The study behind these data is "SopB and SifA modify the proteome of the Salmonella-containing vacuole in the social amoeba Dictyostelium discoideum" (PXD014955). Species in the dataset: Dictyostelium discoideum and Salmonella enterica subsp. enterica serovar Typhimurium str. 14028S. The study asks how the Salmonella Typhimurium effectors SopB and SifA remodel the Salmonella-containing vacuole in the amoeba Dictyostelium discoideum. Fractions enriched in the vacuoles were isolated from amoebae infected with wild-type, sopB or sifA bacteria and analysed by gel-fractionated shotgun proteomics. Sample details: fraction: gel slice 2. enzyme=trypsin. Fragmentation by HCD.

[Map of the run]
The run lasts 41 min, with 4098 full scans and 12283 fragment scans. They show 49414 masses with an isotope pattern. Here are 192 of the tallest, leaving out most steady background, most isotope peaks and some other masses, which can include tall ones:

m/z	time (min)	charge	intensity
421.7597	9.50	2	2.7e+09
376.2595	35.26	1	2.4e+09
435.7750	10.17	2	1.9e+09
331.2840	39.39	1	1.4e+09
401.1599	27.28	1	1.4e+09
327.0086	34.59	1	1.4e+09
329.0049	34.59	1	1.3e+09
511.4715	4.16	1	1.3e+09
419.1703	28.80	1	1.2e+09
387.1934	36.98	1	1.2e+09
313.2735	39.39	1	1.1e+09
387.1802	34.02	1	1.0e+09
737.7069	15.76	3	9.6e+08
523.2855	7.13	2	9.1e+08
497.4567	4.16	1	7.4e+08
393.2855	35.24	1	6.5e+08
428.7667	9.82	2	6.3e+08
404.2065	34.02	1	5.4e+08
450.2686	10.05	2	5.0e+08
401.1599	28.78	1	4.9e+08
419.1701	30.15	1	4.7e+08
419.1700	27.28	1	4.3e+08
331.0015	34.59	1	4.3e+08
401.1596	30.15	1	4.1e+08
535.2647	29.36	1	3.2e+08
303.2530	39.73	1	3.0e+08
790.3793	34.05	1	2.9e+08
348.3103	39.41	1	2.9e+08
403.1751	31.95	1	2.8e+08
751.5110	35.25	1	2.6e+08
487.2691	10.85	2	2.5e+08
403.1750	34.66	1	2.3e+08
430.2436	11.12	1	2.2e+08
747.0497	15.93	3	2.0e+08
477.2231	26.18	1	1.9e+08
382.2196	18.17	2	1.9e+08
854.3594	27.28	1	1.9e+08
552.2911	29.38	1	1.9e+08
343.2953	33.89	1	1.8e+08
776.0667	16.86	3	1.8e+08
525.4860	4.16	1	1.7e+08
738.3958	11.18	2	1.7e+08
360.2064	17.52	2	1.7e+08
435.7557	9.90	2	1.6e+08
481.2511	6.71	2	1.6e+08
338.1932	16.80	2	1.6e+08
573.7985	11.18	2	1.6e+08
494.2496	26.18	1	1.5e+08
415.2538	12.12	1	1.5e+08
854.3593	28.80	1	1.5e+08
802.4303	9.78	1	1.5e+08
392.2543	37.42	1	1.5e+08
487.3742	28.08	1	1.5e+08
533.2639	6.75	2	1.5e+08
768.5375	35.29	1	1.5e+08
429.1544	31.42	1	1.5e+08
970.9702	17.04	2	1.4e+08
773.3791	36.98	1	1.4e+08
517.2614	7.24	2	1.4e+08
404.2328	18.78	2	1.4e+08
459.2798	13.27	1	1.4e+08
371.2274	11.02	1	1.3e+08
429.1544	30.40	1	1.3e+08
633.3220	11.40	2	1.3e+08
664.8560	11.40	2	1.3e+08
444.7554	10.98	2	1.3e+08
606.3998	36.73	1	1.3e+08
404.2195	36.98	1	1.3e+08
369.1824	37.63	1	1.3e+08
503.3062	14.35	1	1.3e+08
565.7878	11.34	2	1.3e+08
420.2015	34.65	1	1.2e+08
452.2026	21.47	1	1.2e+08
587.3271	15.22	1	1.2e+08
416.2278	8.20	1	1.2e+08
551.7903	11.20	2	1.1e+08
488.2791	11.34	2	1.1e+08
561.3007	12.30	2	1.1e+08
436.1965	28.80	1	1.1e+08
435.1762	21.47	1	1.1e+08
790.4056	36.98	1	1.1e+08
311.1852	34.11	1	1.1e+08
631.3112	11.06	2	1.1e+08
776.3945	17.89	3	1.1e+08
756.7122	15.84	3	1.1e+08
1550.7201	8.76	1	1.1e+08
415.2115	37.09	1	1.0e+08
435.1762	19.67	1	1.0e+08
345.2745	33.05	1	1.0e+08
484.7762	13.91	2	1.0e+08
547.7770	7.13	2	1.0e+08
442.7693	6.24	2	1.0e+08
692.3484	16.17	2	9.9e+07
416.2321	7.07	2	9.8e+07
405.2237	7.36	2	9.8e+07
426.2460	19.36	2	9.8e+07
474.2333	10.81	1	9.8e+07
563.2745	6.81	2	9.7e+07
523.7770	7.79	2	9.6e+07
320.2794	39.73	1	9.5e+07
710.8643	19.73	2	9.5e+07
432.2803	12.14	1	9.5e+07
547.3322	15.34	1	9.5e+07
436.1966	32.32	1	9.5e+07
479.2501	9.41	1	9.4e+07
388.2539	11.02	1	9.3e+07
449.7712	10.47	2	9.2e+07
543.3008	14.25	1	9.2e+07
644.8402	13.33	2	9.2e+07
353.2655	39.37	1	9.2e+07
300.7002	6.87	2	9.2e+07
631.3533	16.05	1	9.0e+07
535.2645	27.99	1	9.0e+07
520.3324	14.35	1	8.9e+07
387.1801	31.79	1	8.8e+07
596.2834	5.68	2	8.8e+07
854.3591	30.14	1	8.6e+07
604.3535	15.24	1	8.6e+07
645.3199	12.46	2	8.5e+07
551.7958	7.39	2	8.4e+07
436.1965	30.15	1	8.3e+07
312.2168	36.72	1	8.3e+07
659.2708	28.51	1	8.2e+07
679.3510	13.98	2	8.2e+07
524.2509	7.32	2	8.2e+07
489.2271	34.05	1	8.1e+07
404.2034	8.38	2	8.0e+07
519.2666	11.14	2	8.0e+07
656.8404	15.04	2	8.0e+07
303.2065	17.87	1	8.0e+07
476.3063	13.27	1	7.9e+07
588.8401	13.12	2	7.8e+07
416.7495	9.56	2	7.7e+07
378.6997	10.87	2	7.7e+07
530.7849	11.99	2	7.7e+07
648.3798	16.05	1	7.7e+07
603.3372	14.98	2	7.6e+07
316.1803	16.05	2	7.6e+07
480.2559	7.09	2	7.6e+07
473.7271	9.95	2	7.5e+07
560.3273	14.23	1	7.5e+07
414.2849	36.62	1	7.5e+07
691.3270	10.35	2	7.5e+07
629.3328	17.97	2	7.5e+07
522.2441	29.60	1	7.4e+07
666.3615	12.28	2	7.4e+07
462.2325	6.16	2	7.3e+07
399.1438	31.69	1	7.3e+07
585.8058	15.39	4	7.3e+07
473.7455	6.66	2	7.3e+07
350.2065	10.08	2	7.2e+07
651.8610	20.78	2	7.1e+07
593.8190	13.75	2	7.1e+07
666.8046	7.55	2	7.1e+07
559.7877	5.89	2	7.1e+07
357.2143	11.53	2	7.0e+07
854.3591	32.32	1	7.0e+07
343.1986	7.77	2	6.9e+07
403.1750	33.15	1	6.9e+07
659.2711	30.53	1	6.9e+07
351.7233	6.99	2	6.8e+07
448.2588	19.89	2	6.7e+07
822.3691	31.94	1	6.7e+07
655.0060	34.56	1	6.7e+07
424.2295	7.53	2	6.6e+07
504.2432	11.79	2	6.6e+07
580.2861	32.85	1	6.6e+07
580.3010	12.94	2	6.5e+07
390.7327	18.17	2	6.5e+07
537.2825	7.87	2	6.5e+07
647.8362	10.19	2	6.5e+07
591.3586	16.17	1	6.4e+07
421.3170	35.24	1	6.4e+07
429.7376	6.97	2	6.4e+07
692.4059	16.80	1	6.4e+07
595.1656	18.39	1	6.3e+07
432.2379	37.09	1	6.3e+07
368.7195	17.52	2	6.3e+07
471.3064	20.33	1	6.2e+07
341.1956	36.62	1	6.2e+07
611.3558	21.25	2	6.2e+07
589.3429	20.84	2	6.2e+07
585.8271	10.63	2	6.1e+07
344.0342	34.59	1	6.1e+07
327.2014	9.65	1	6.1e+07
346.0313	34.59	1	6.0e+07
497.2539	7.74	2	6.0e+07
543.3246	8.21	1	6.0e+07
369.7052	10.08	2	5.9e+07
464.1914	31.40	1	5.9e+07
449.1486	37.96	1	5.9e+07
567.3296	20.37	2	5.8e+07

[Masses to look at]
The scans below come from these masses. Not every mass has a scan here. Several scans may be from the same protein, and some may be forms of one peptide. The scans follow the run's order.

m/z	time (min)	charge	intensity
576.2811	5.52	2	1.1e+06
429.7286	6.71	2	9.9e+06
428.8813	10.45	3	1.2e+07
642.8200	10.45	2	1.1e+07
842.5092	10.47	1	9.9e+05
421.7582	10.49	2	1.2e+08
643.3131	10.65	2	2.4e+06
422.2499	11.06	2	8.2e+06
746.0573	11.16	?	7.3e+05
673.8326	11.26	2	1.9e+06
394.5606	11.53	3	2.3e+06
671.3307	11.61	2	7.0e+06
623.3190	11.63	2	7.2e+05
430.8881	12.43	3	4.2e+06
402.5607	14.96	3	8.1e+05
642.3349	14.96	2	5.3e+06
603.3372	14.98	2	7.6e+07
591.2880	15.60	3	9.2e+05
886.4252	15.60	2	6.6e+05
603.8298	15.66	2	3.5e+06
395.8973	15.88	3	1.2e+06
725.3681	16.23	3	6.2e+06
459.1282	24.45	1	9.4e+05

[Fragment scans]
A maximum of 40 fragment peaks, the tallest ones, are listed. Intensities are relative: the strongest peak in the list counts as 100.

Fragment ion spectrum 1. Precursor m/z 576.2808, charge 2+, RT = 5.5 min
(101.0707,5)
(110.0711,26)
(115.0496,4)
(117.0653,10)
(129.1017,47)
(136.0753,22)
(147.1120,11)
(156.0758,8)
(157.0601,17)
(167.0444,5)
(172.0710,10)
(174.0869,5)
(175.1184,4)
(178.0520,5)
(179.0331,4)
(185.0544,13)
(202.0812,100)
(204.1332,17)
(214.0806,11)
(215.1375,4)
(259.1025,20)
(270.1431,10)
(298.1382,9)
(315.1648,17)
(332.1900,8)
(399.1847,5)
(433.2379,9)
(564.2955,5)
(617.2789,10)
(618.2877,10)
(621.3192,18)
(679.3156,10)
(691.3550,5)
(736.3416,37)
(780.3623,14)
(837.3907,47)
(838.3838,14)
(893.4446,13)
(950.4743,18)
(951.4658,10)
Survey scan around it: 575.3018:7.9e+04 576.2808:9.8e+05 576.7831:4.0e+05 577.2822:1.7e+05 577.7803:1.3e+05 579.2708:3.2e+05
Peptide call: no peptide assigned

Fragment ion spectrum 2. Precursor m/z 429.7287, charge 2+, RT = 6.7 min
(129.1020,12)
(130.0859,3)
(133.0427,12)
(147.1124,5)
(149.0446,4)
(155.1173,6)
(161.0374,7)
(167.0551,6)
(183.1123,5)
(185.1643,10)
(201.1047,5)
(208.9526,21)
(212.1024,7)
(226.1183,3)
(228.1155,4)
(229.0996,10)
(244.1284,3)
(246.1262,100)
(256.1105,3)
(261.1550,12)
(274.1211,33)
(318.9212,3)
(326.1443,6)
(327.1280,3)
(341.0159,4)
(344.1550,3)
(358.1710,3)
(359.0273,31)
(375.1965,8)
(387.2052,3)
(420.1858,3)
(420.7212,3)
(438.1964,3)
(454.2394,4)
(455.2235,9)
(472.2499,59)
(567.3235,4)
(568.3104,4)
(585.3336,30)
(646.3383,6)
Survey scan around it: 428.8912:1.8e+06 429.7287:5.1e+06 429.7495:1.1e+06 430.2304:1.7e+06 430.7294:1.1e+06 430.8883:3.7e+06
Peptide call: C[Carbamidomethyl]IIPNNK [confident]
Protein: Myosin-2 heavy chain (mhcA, P08799)
Matched peaks:
m/z 129.1020: y1-18
m/z 130.0859: y1-17
m/z 133.0427: a1
m/z 147.1124: y1
m/z 212.1024: int PN
m/z 228.1155: y4-17^2
m/z 244.1284: y2-17
m/z 246.1262: a2
m/z 256.1105: b2-18
m/z 261.1550: y2
m/z 274.1211: b2
m/z 326.1443: int PNN
m/z 358.1710: y3-17
m/z 375.1965: y3
m/z 387.2052: b3
m/z 420.7212: prec-18^2
m/z 454.2394: y4-18
m/z 455.2235: y4-17
m/z 472.2499: y4
m/z 568.3104: y5-17
m/z 585.3336: y5

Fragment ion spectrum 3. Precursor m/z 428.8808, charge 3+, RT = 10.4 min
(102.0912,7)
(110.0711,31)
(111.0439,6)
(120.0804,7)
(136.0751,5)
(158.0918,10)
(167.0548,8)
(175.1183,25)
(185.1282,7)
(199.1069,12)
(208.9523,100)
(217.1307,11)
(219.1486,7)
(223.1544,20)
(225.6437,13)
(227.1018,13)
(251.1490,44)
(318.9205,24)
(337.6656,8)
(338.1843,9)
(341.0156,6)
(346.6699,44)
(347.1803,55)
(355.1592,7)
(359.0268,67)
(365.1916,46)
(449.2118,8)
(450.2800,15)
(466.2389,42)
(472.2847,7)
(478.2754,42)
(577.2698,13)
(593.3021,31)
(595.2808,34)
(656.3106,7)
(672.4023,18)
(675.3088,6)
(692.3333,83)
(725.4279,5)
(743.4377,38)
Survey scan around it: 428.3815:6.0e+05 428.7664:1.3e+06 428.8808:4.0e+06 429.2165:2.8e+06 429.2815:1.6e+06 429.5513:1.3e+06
Peptide call: HLNIDPEQYR [confident]
Protein: Myosin-2 heavy chain (mhcA, P08799)
Matched peaks:
m/z 110.0711: imm. H
m/z 136.0751: imm. Y
m/z 158.0918: y1-17
m/z 175.1183: y1
m/z 199.1069: int PE-28
m/z 223.1544: a2
m/z 227.1018: int PE
m/z 251.1490: b2
m/z 337.6656: y5-18^2
m/z 338.1843: y2
m/z 346.6699: y5^2
m/z 347.1803: b3-18
m/z 355.1592: int PEQ
m/z 365.1916: b3
m/z 449.2118: y3-17
m/z 450.2800: a4
m/z 466.2389: y3
m/z 478.2754: b4
m/z 577.2698: y4-18
m/z 593.3021: b5
m/z 595.2808: y4
m/z 675.3088: y5-17
m/z 692.3333: y5

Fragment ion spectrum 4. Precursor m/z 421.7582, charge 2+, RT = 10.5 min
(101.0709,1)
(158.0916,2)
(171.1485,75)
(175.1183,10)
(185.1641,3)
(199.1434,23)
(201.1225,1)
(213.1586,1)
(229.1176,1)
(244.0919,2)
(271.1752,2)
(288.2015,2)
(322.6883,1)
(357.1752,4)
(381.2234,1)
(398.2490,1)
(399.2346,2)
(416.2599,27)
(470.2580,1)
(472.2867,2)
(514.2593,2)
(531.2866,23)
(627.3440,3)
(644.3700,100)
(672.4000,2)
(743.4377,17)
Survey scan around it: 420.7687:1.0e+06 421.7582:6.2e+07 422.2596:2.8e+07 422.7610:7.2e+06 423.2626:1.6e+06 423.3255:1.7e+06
Peptide call: VVLDQLR [confident]
Protein: Myosin-2 heavy chain (mhcA, P08799)
Matched peaks:
m/z 101.0709: imm. Q
m/z 158.0916: y1-17
m/z 171.1485: a2
m/z 175.1183: y1
m/z 185.1641: int VL-28
m/z 199.1434: b2
m/z 201.1225: int LD-28
m/z 213.1586: int VL
m/z 229.1176: int LD
m/z 244.0919: int DQ
m/z 271.1752: y2-17
m/z 288.2015: y2
m/z 322.6883: y5^2
m/z 357.1752: int LDQ
m/z 398.2490: y3-18
m/z 399.2346: y3-17
m/z 416.2599: y3
m/z 470.2580: int LDQL
m/z 514.2593: y4-17
m/z 531.2866: y4
m/z 627.3440: y5-17
m/z 644.3700: y5
m/z 743.4377: y6

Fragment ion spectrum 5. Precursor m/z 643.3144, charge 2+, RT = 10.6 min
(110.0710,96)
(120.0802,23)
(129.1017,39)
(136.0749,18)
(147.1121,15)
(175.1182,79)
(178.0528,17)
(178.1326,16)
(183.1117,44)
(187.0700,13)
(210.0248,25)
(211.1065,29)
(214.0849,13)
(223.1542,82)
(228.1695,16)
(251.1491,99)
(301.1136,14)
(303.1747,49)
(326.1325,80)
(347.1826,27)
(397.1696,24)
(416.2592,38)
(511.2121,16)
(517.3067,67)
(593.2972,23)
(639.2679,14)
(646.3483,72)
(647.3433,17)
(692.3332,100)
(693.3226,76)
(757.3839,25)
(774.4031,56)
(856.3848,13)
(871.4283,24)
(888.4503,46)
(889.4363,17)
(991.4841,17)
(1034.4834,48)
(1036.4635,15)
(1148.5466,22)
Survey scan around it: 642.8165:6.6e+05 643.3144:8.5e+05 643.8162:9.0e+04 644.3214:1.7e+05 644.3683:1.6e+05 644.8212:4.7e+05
Peptide call: HLNIDPEQYR via the M+1 peak [tentative]
Protein: Myosin-2 heavy chain (mhcA, P08799), if the peptide is right
Matched peaks:
m/z 110.0710: imm. H
m/z 136.0749: imm. Y
m/z 175.1182: y1
m/z 223.1542: a2
m/z 251.1491: b2
m/z 347.1826: b3-18
m/z 593.2972: b5
m/z 692.3332: y5
m/z 1034.4834: y8

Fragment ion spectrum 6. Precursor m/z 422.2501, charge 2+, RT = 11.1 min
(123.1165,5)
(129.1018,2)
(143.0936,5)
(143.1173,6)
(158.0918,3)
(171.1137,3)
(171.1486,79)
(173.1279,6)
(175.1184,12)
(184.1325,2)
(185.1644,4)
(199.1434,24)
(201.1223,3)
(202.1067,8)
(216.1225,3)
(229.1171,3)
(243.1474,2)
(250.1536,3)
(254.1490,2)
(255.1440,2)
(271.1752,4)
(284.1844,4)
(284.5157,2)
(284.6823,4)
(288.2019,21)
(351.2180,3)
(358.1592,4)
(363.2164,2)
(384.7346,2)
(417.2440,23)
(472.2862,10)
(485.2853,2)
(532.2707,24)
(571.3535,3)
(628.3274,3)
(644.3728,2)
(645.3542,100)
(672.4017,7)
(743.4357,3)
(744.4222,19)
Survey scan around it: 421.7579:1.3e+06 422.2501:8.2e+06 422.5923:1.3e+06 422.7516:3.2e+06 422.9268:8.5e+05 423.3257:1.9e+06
Compared with scan 4, this peptide measures about 0.98 Da heavier. Shared peaks include that scan's b2, y1 and y2. Shifted by that mass: that scan's y3 to 417.2440, y4 to 532.2707, y5 to 645.3542, y6 to 744.4222.
Peptide call: VVLDQ[Deamidated]LR [confident]
Protein: Myosin-2 heavy chain (mhcA, P08799)
Matched peaks:
m/z 158.0918: y1-17
m/z 171.1486: a2
m/z 175.1184: y1
m/z 199.1434: b2
m/z 201.1223: int LD-28
m/z 229.1171: int LD
m/z 271.1752: y2-17
m/z 288.2019: y2
m/z 358.1592: int LDQ[Deamidated]
m/z 417.2440: y3
m/z 532.2707: y4
m/z 628.3274: y5-17
m/z 645.3542: y5
m/z 744.4222: y6

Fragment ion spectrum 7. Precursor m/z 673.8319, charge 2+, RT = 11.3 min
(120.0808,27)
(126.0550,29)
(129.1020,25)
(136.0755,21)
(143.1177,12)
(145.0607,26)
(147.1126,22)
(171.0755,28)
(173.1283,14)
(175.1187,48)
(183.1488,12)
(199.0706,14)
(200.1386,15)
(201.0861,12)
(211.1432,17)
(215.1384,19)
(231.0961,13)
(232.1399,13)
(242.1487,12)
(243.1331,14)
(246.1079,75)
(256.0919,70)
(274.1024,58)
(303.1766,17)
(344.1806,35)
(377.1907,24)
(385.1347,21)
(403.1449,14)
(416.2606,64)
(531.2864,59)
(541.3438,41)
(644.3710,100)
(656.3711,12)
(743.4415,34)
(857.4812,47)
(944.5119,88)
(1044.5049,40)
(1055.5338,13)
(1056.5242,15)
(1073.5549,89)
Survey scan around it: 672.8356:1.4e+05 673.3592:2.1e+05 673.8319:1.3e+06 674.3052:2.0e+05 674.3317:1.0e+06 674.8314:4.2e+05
Peptide call: [Carbamidomethyl]-DTESNVLDLQR [tentative]; alternatively D[Carbamidomethyl]TESNVLDLQR [doubtful]
Protein: Myosin-2 heavy chain (mhcA, P08799), if the peptide is right
Matched peaks (top candidate):
m/z 145.0607: a1
m/z 175.1187: y1
m/z 231.0961: int TE
m/z 242.1487: int LQ
m/z 246.1079: a2
m/z 256.0919: b2-18
m/z 274.1024: b2
m/z 303.1766: y2
m/z 385.1347: b3-18
m/z 403.1449: b3
m/z 416.2606: y3
m/z 531.2864: y4
m/z 644.3710: y5
m/z 743.4415: y6
m/z 857.4812: y7
m/z 944.5119: y8
m/z 1056.5242: y9-17
m/z 1073.5549: y9

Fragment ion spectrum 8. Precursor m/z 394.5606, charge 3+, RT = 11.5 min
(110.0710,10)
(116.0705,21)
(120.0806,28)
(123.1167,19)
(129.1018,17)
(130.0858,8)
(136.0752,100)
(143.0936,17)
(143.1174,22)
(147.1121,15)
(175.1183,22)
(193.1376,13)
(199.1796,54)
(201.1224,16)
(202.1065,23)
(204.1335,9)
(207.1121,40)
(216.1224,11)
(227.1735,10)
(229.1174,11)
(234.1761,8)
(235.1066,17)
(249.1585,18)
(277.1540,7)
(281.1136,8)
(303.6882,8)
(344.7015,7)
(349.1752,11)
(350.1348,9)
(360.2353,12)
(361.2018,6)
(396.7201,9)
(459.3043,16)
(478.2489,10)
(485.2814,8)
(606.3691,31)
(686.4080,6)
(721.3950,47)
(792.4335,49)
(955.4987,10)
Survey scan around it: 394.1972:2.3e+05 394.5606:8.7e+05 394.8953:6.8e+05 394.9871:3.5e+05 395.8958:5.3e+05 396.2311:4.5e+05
Peptide call: IIYADFVK[Carbamidomethyl]R [fairly confident]
Protein: Myosin-2 heavy chain (mhcA, P08799)
Matched peaks:
m/z 120.0806: imm. F
m/z 136.0752: imm. Y
m/z 175.1183: y1
m/z 199.1796: a2
m/z 207.1121: int YA-28
m/z 227.1735: b2
m/z 235.1066: int YA
m/z 249.1585: int IY-28
m/z 277.1540: int IY
m/z 303.6882: y4^2
m/z 350.1348: int YAD
m/z 360.2353: y2
m/z 361.2018: y5^2
m/z 396.7201: y6^2
m/z 459.3043: y3
m/z 478.2489: y7^2
m/z 606.3691: y4
m/z 721.3950: y5
m/z 792.4335: y6
m/z 955.4987: y7

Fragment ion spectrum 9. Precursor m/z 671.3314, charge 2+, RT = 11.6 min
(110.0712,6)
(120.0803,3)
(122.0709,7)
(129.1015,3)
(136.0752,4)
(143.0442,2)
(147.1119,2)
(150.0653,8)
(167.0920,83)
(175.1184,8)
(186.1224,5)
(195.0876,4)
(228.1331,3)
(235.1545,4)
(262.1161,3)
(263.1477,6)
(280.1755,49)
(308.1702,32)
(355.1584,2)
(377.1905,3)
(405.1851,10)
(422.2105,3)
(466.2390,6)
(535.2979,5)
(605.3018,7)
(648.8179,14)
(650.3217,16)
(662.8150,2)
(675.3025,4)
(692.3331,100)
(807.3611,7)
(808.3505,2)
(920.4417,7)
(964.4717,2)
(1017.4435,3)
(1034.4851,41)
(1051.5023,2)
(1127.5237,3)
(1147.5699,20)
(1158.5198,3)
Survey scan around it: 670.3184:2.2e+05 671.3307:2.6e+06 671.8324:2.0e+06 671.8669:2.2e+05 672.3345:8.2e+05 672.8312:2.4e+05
Relative to scan 3, this peptide measures about 57.03 Da heavier. Shared peaks include scan 3's y1, y3 and y5. Shifted by that mass: scan 3's b2 to 308.1702, b3 to 422.2105, b4 to 535.2979, b5 to 650.3217.
Peptide call: H[Carbamidomethyl]LNIDPEQYR [tentative]; alternatively [Carbamidomethyl]-HLNIDPEQYR [doubtful]
Protein: Myosin-2 heavy chain (mhcA, P08799)
Matched peaks (top candidate):
m/z 110.0712: imm. H
m/z 136.0752: imm. Y
m/z 167.0920: a1
m/z 175.1184: y1
m/z 228.1331: int LN
m/z 280.1755: a2
m/z 308.1702: b2
m/z 355.1584: int PEQ
m/z 405.1851: b3-17
m/z 422.2105: b3
m/z 466.2390: y3
m/z 535.2979: b4
m/z 650.3217: b5
m/z 662.8150: prec-17^2
m/z 675.3025: y5-17
m/z 692.3331: y5
m/z 807.3611: y6
m/z 920.4417: y7
m/z 1034.4851: y8
m/z 1147.5699: y9

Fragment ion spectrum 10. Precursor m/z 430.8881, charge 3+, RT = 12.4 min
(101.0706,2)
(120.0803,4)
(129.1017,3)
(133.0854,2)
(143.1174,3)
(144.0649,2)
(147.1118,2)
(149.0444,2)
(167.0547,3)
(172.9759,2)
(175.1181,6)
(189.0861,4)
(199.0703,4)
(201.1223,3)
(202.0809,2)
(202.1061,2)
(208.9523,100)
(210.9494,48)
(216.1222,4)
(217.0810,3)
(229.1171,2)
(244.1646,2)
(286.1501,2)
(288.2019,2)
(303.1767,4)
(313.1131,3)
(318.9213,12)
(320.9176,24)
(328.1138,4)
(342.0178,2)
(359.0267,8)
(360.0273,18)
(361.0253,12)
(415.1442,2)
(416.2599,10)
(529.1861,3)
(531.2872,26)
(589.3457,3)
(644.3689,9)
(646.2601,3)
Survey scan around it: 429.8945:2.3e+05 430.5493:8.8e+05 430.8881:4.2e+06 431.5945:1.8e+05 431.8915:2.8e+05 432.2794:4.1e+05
Peptide call: DTESNVLDLQR via the M+1 peak [fairly confident]
Protein: Myosin-2 heavy chain (mhcA, P08799)
Matched peaks:
m/z 101.0706: imm. Q
m/z 175.1181: y1
m/z 189.0861: a2
m/z 199.0703: b2-18
m/z 217.0810: b2
m/z 286.1501: y2-17
m/z 303.1767: y2
m/z 328.1138: b3-18
m/z 415.1442: b4-18
m/z 416.2599: y3
m/z 529.1861: b5-18
m/z 531.2872: y4
m/z 644.3689: y5
m/z 646.2601: b6

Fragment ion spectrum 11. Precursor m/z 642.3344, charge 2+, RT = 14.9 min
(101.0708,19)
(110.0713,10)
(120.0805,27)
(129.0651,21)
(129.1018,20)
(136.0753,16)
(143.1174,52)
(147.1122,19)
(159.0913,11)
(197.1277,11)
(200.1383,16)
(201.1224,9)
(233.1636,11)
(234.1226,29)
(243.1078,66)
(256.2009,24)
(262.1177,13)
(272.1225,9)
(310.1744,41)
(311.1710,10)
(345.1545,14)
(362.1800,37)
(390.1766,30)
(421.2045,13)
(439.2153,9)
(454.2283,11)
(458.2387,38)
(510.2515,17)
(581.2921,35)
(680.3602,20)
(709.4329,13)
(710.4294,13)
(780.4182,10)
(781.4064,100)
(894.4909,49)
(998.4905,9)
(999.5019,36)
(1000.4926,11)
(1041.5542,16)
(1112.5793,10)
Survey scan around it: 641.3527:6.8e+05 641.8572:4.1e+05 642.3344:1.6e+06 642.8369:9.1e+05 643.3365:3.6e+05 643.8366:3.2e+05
Peptide call: GANFITVAAQ[Deamidated]YK [confident]
Protein: Myosin-2 heavy chain (mhcA, P08799)
Matched peaks:
m/z 101.0708: a2
m/z 120.0805: imm. F
m/z 129.0651: b2
m/z 129.1018: y1-18
m/z 136.0753: imm. Y
m/z 147.1122: y1
m/z 201.1224: int TV
m/z 234.1226: int NF-28
m/z 243.1078: b3
m/z 262.1177: int NF
m/z 272.1225: int AAQ[Deamidated]
m/z 310.1744: y2
m/z 362.1800: a4
m/z 390.1766: b4
m/z 421.2045: y3-18
m/z 439.2153: y3
m/z 510.2515: y4
m/z 581.2921: y5
m/z 680.3602: y6
m/z 781.4064: y7
m/z 894.4909: y8
m/z 1041.5542: y9

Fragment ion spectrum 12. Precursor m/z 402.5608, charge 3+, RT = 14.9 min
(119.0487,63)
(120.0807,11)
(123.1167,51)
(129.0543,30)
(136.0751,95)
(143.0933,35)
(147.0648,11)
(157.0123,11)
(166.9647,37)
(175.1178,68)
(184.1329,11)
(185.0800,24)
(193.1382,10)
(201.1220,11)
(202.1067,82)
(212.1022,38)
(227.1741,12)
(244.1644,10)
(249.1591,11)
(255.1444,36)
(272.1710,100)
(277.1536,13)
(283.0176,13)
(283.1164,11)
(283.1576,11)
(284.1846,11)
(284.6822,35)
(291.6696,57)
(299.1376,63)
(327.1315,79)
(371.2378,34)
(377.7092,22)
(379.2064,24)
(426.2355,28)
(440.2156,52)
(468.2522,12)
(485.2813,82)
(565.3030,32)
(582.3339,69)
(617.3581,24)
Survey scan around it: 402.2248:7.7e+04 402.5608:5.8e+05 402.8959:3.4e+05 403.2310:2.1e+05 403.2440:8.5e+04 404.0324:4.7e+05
Peptide call: YYLLAPNVPR [confident]
Protein: Myosin-2 heavy chain (mhcA, P08799)
Matched peaks:
m/z 136.0751: imm. Y
m/z 175.1178: y1
m/z 212.1022: int PN
m/z 227.1741: int LL
m/z 249.1591: int YL-28
m/z 255.1444: y2-17
m/z 272.1710: y2
m/z 277.1536: int YL
m/z 283.1576: y5-17^2
m/z 291.6696: y5^2
m/z 299.1376: a2
m/z 327.1315: b2
m/z 371.2378: y3
m/z 440.2156: b3
m/z 468.2522: y4-17
m/z 485.2813: y4
m/z 565.3030: y5-17
m/z 582.3339: y5

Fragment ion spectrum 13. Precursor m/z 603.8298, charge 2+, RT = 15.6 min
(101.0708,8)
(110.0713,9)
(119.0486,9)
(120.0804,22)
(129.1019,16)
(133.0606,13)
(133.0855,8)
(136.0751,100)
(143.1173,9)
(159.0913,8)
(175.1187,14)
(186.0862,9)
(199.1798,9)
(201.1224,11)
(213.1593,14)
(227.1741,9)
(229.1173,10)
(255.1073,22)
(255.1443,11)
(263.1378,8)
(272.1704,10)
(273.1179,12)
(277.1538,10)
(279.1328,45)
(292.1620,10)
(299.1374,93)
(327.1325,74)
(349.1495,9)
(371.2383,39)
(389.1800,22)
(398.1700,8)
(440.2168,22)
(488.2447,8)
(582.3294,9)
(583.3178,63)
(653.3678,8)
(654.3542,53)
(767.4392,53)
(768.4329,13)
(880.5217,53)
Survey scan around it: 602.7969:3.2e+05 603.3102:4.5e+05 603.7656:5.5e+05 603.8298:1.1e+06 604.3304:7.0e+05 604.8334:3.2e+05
Compared with scan 12, the neutral mass is about 0.98 Da heavier. Shared peaks include that scan's b2, b3, y1, y2 and y3. Shifted by that mass, divided by the ion's charge: scan 12's y5 to 583.3178, y5^2 to 292.1620.
Peptide call: YYLLAPN[Deamidated]VPR [confident]
Protein: Myosin-2 heavy chain (mhcA, P08799)
Matched peaks:
m/z 136.0751: imm. Y
m/z 175.1187: y1
m/z 199.1798: int LL-28
m/z 227.1741: int LL
m/z 255.1443: y2-17
m/z 272.1704: y2
m/z 277.1538: int YL
m/z 292.1620: y5^2
m/z 299.1374: a2
m/z 327.1325: b2
m/z 371.2383: y3
m/z 440.2168: b3
m/z 583.3178: y5
m/z 654.3542: y6
m/z 767.4392: y7
m/z 880.5217: y8

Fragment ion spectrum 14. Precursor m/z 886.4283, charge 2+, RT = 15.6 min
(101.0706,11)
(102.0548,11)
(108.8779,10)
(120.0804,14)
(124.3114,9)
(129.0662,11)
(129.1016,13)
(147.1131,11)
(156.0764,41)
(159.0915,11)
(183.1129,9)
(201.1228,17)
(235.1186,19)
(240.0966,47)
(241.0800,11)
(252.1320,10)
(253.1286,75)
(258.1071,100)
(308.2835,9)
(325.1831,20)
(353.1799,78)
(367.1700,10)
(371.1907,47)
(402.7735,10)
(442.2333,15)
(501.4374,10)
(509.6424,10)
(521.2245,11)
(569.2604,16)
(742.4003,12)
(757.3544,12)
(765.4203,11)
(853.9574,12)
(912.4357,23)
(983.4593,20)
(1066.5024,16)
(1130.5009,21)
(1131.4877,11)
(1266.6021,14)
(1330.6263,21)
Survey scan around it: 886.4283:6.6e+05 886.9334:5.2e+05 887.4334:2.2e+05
Peptide call: EQLASLM[Oxidation]ATLETTNPH [confident]
Protein: Myosin-2 heavy chain (mhcA, P08799)
Matched peaks:
m/z 101.0706: imm. Q
m/z 102.0548: a1
m/z 156.0764: y1
m/z 183.1129: int SL-18
m/z 201.1228: int SL
m/z 235.1186: y2-18
m/z 240.0966: b2-18
m/z 241.0800: b2-17
m/z 253.1286: y2
m/z 258.1071: b2
m/z 353.1799: b3-18
m/z 367.1700: y3
m/z 371.1907: b3
m/z 442.2333: b4
m/z 569.2604: y5
m/z 912.4357: y8
m/z 1130.5009: y10
m/z 1330.6263: y12

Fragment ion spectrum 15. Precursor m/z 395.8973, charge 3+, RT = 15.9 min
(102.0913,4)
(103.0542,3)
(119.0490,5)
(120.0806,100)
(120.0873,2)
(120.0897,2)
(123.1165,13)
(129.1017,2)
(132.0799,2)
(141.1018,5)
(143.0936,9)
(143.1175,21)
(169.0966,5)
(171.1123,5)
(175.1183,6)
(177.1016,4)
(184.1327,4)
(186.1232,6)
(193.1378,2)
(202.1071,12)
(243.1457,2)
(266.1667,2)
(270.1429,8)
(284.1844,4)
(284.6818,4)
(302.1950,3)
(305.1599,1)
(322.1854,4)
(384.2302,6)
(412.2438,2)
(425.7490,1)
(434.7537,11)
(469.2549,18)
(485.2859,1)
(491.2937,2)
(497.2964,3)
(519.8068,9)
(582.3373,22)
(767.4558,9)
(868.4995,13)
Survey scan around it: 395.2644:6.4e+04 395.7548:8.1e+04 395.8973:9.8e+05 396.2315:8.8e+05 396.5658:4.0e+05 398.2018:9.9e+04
Peptide call: FGITK[Carbamidomethyl]IFFR [fairly confident]
Protein: Myosin-2 heavy chain (mhcA, P08799)
Matched peaks:
m/z 120.0806: imm. F
m/z 143.1175: int GI-28
m/z 171.1123: int GI
m/z 175.1183: y1
m/z 177.1016: a2
m/z 305.1599: y2-17
m/z 322.1854: y2
m/z 384.2302: y5^2
m/z 425.7490: y6-18^2
m/z 434.7537: y6^2
m/z 469.2549: y3
m/z 491.2937: y7^2
m/z 519.8068: y8^2
m/z 582.3373: y4
m/z 767.4558: y5
m/z 868.4995: y6

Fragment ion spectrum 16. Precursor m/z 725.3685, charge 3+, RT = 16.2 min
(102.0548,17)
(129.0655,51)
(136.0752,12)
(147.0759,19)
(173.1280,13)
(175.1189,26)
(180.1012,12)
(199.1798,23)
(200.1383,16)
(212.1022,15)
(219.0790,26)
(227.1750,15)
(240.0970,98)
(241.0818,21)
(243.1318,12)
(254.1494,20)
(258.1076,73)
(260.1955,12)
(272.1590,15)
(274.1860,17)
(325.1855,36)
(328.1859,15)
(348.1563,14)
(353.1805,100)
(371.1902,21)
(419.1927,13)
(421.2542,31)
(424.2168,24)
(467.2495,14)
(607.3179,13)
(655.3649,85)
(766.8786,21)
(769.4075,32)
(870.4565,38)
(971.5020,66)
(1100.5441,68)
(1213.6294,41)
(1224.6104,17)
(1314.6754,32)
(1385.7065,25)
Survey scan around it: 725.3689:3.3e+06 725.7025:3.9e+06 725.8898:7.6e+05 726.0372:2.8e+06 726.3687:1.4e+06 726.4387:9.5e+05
Relative to scan 14, the neutral mass is about 402.24 Da heavier. Recurring here: that scan's b2 and b3. Moved by the same mass: scan 14's y2 to 655.3649 (y5 here), y3 to 769.4075 (y6 here), y5 to 971.5020 (y8 here), y8 to 1314.6754 (y11 here).
Peptide call: EQLASLM[Oxidation]ATLETTNPHFVR [confident]
Protein: Myosin-2 heavy chain (mhcA, P08799)
Matched peaks:
m/z 102.0548: a1
m/z 175.1189: y1
m/z 212.1022: int NP
m/z 219.0790: int M[Oxidation]A
m/z 240.0970: b2-18
m/z 241.0818: b2-17
m/z 243.1318: int LE
m/z 254.1494: int LAS-18
m/z 258.1076: b2
m/z 272.1590: int LAS
m/z 274.1860: y2
m/z 328.1859: y5^2
m/z 348.1563: int SLM[Oxidation]
m/z 353.1805: b3-18
m/z 371.1902: b3
m/z 419.1927: int ASLM[Oxidation]
m/z 421.2542: y3
m/z 424.2168: b4-18
m/z 607.3179: y10^2
m/z 655.3649: y5
m/z 766.8786: y13^2
m/z 769.4075: y6
m/z 870.4565: y7
m/z 971.5020: y8
m/z 1100.5441: y9
m/z 1213.6294: y10
m/z 1314.6754: y11
m/z 1385.7065: y12

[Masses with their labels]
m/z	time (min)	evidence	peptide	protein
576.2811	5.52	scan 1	unlabelled	-
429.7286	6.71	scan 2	C[Carbamidomethyl]IIPNNK	mhcA
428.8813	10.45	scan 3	HLNIDPEQYR	mhcA
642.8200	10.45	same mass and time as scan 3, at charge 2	HLNIDPEQYR	mhcA
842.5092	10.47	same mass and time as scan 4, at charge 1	VVLDQLR	mhcA
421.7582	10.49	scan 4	VVLDQLR	mhcA
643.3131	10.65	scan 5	HLNIDPEQYR via the M+1 peak (only a guess)	mhcA, if the peptide is right
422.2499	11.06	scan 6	VVLDQ[Deamidated]LR	mhcA
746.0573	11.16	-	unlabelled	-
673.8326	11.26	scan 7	[Carbamidomethyl]-DTESNVLDLQR (only a guess)	mhcA, if the peptide is right
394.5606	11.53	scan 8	IIYADFVK[Carbamidomethyl]R	mhcA
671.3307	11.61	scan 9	H[Carbamidomethyl]LNIDPEQYR (site uncertain)	mhcA
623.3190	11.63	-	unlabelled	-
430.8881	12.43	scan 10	DTESNVLDLQR via the M+1 peak	mhcA
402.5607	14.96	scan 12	YYLLAPNVPR	mhcA
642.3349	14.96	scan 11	GANFITVAAQ[Deamidated]YK	mhcA
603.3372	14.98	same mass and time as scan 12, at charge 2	YYLLAPNVPR	mhcA
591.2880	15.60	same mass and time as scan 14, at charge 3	EQLASLM[Oxidation]ATLETTNPH	mhcA
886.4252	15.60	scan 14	EQLASLM[Oxidation]ATLETTNPH	mhcA
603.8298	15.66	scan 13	YYLLAPN[Deamidated]VPR	mhcA
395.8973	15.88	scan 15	FGITK[Carbamidomethyl]IFFR	mhcA
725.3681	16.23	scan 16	EQLASLM[Oxidation]ATLETTNPHFVR	mhcA
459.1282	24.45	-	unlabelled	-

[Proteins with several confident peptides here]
- Scans 2, 3, 4, 6, 8, 9, 10, 11, 12, 13, 14, 15 and 16: 10 peptides of Myosin-2 heavy chain (mhcA, P08799). These scans cover residues 624-661, 671-677, 696-714, 729-747 and 860-870 of its 2116 residues. Scans 5 and 7 may belong here too.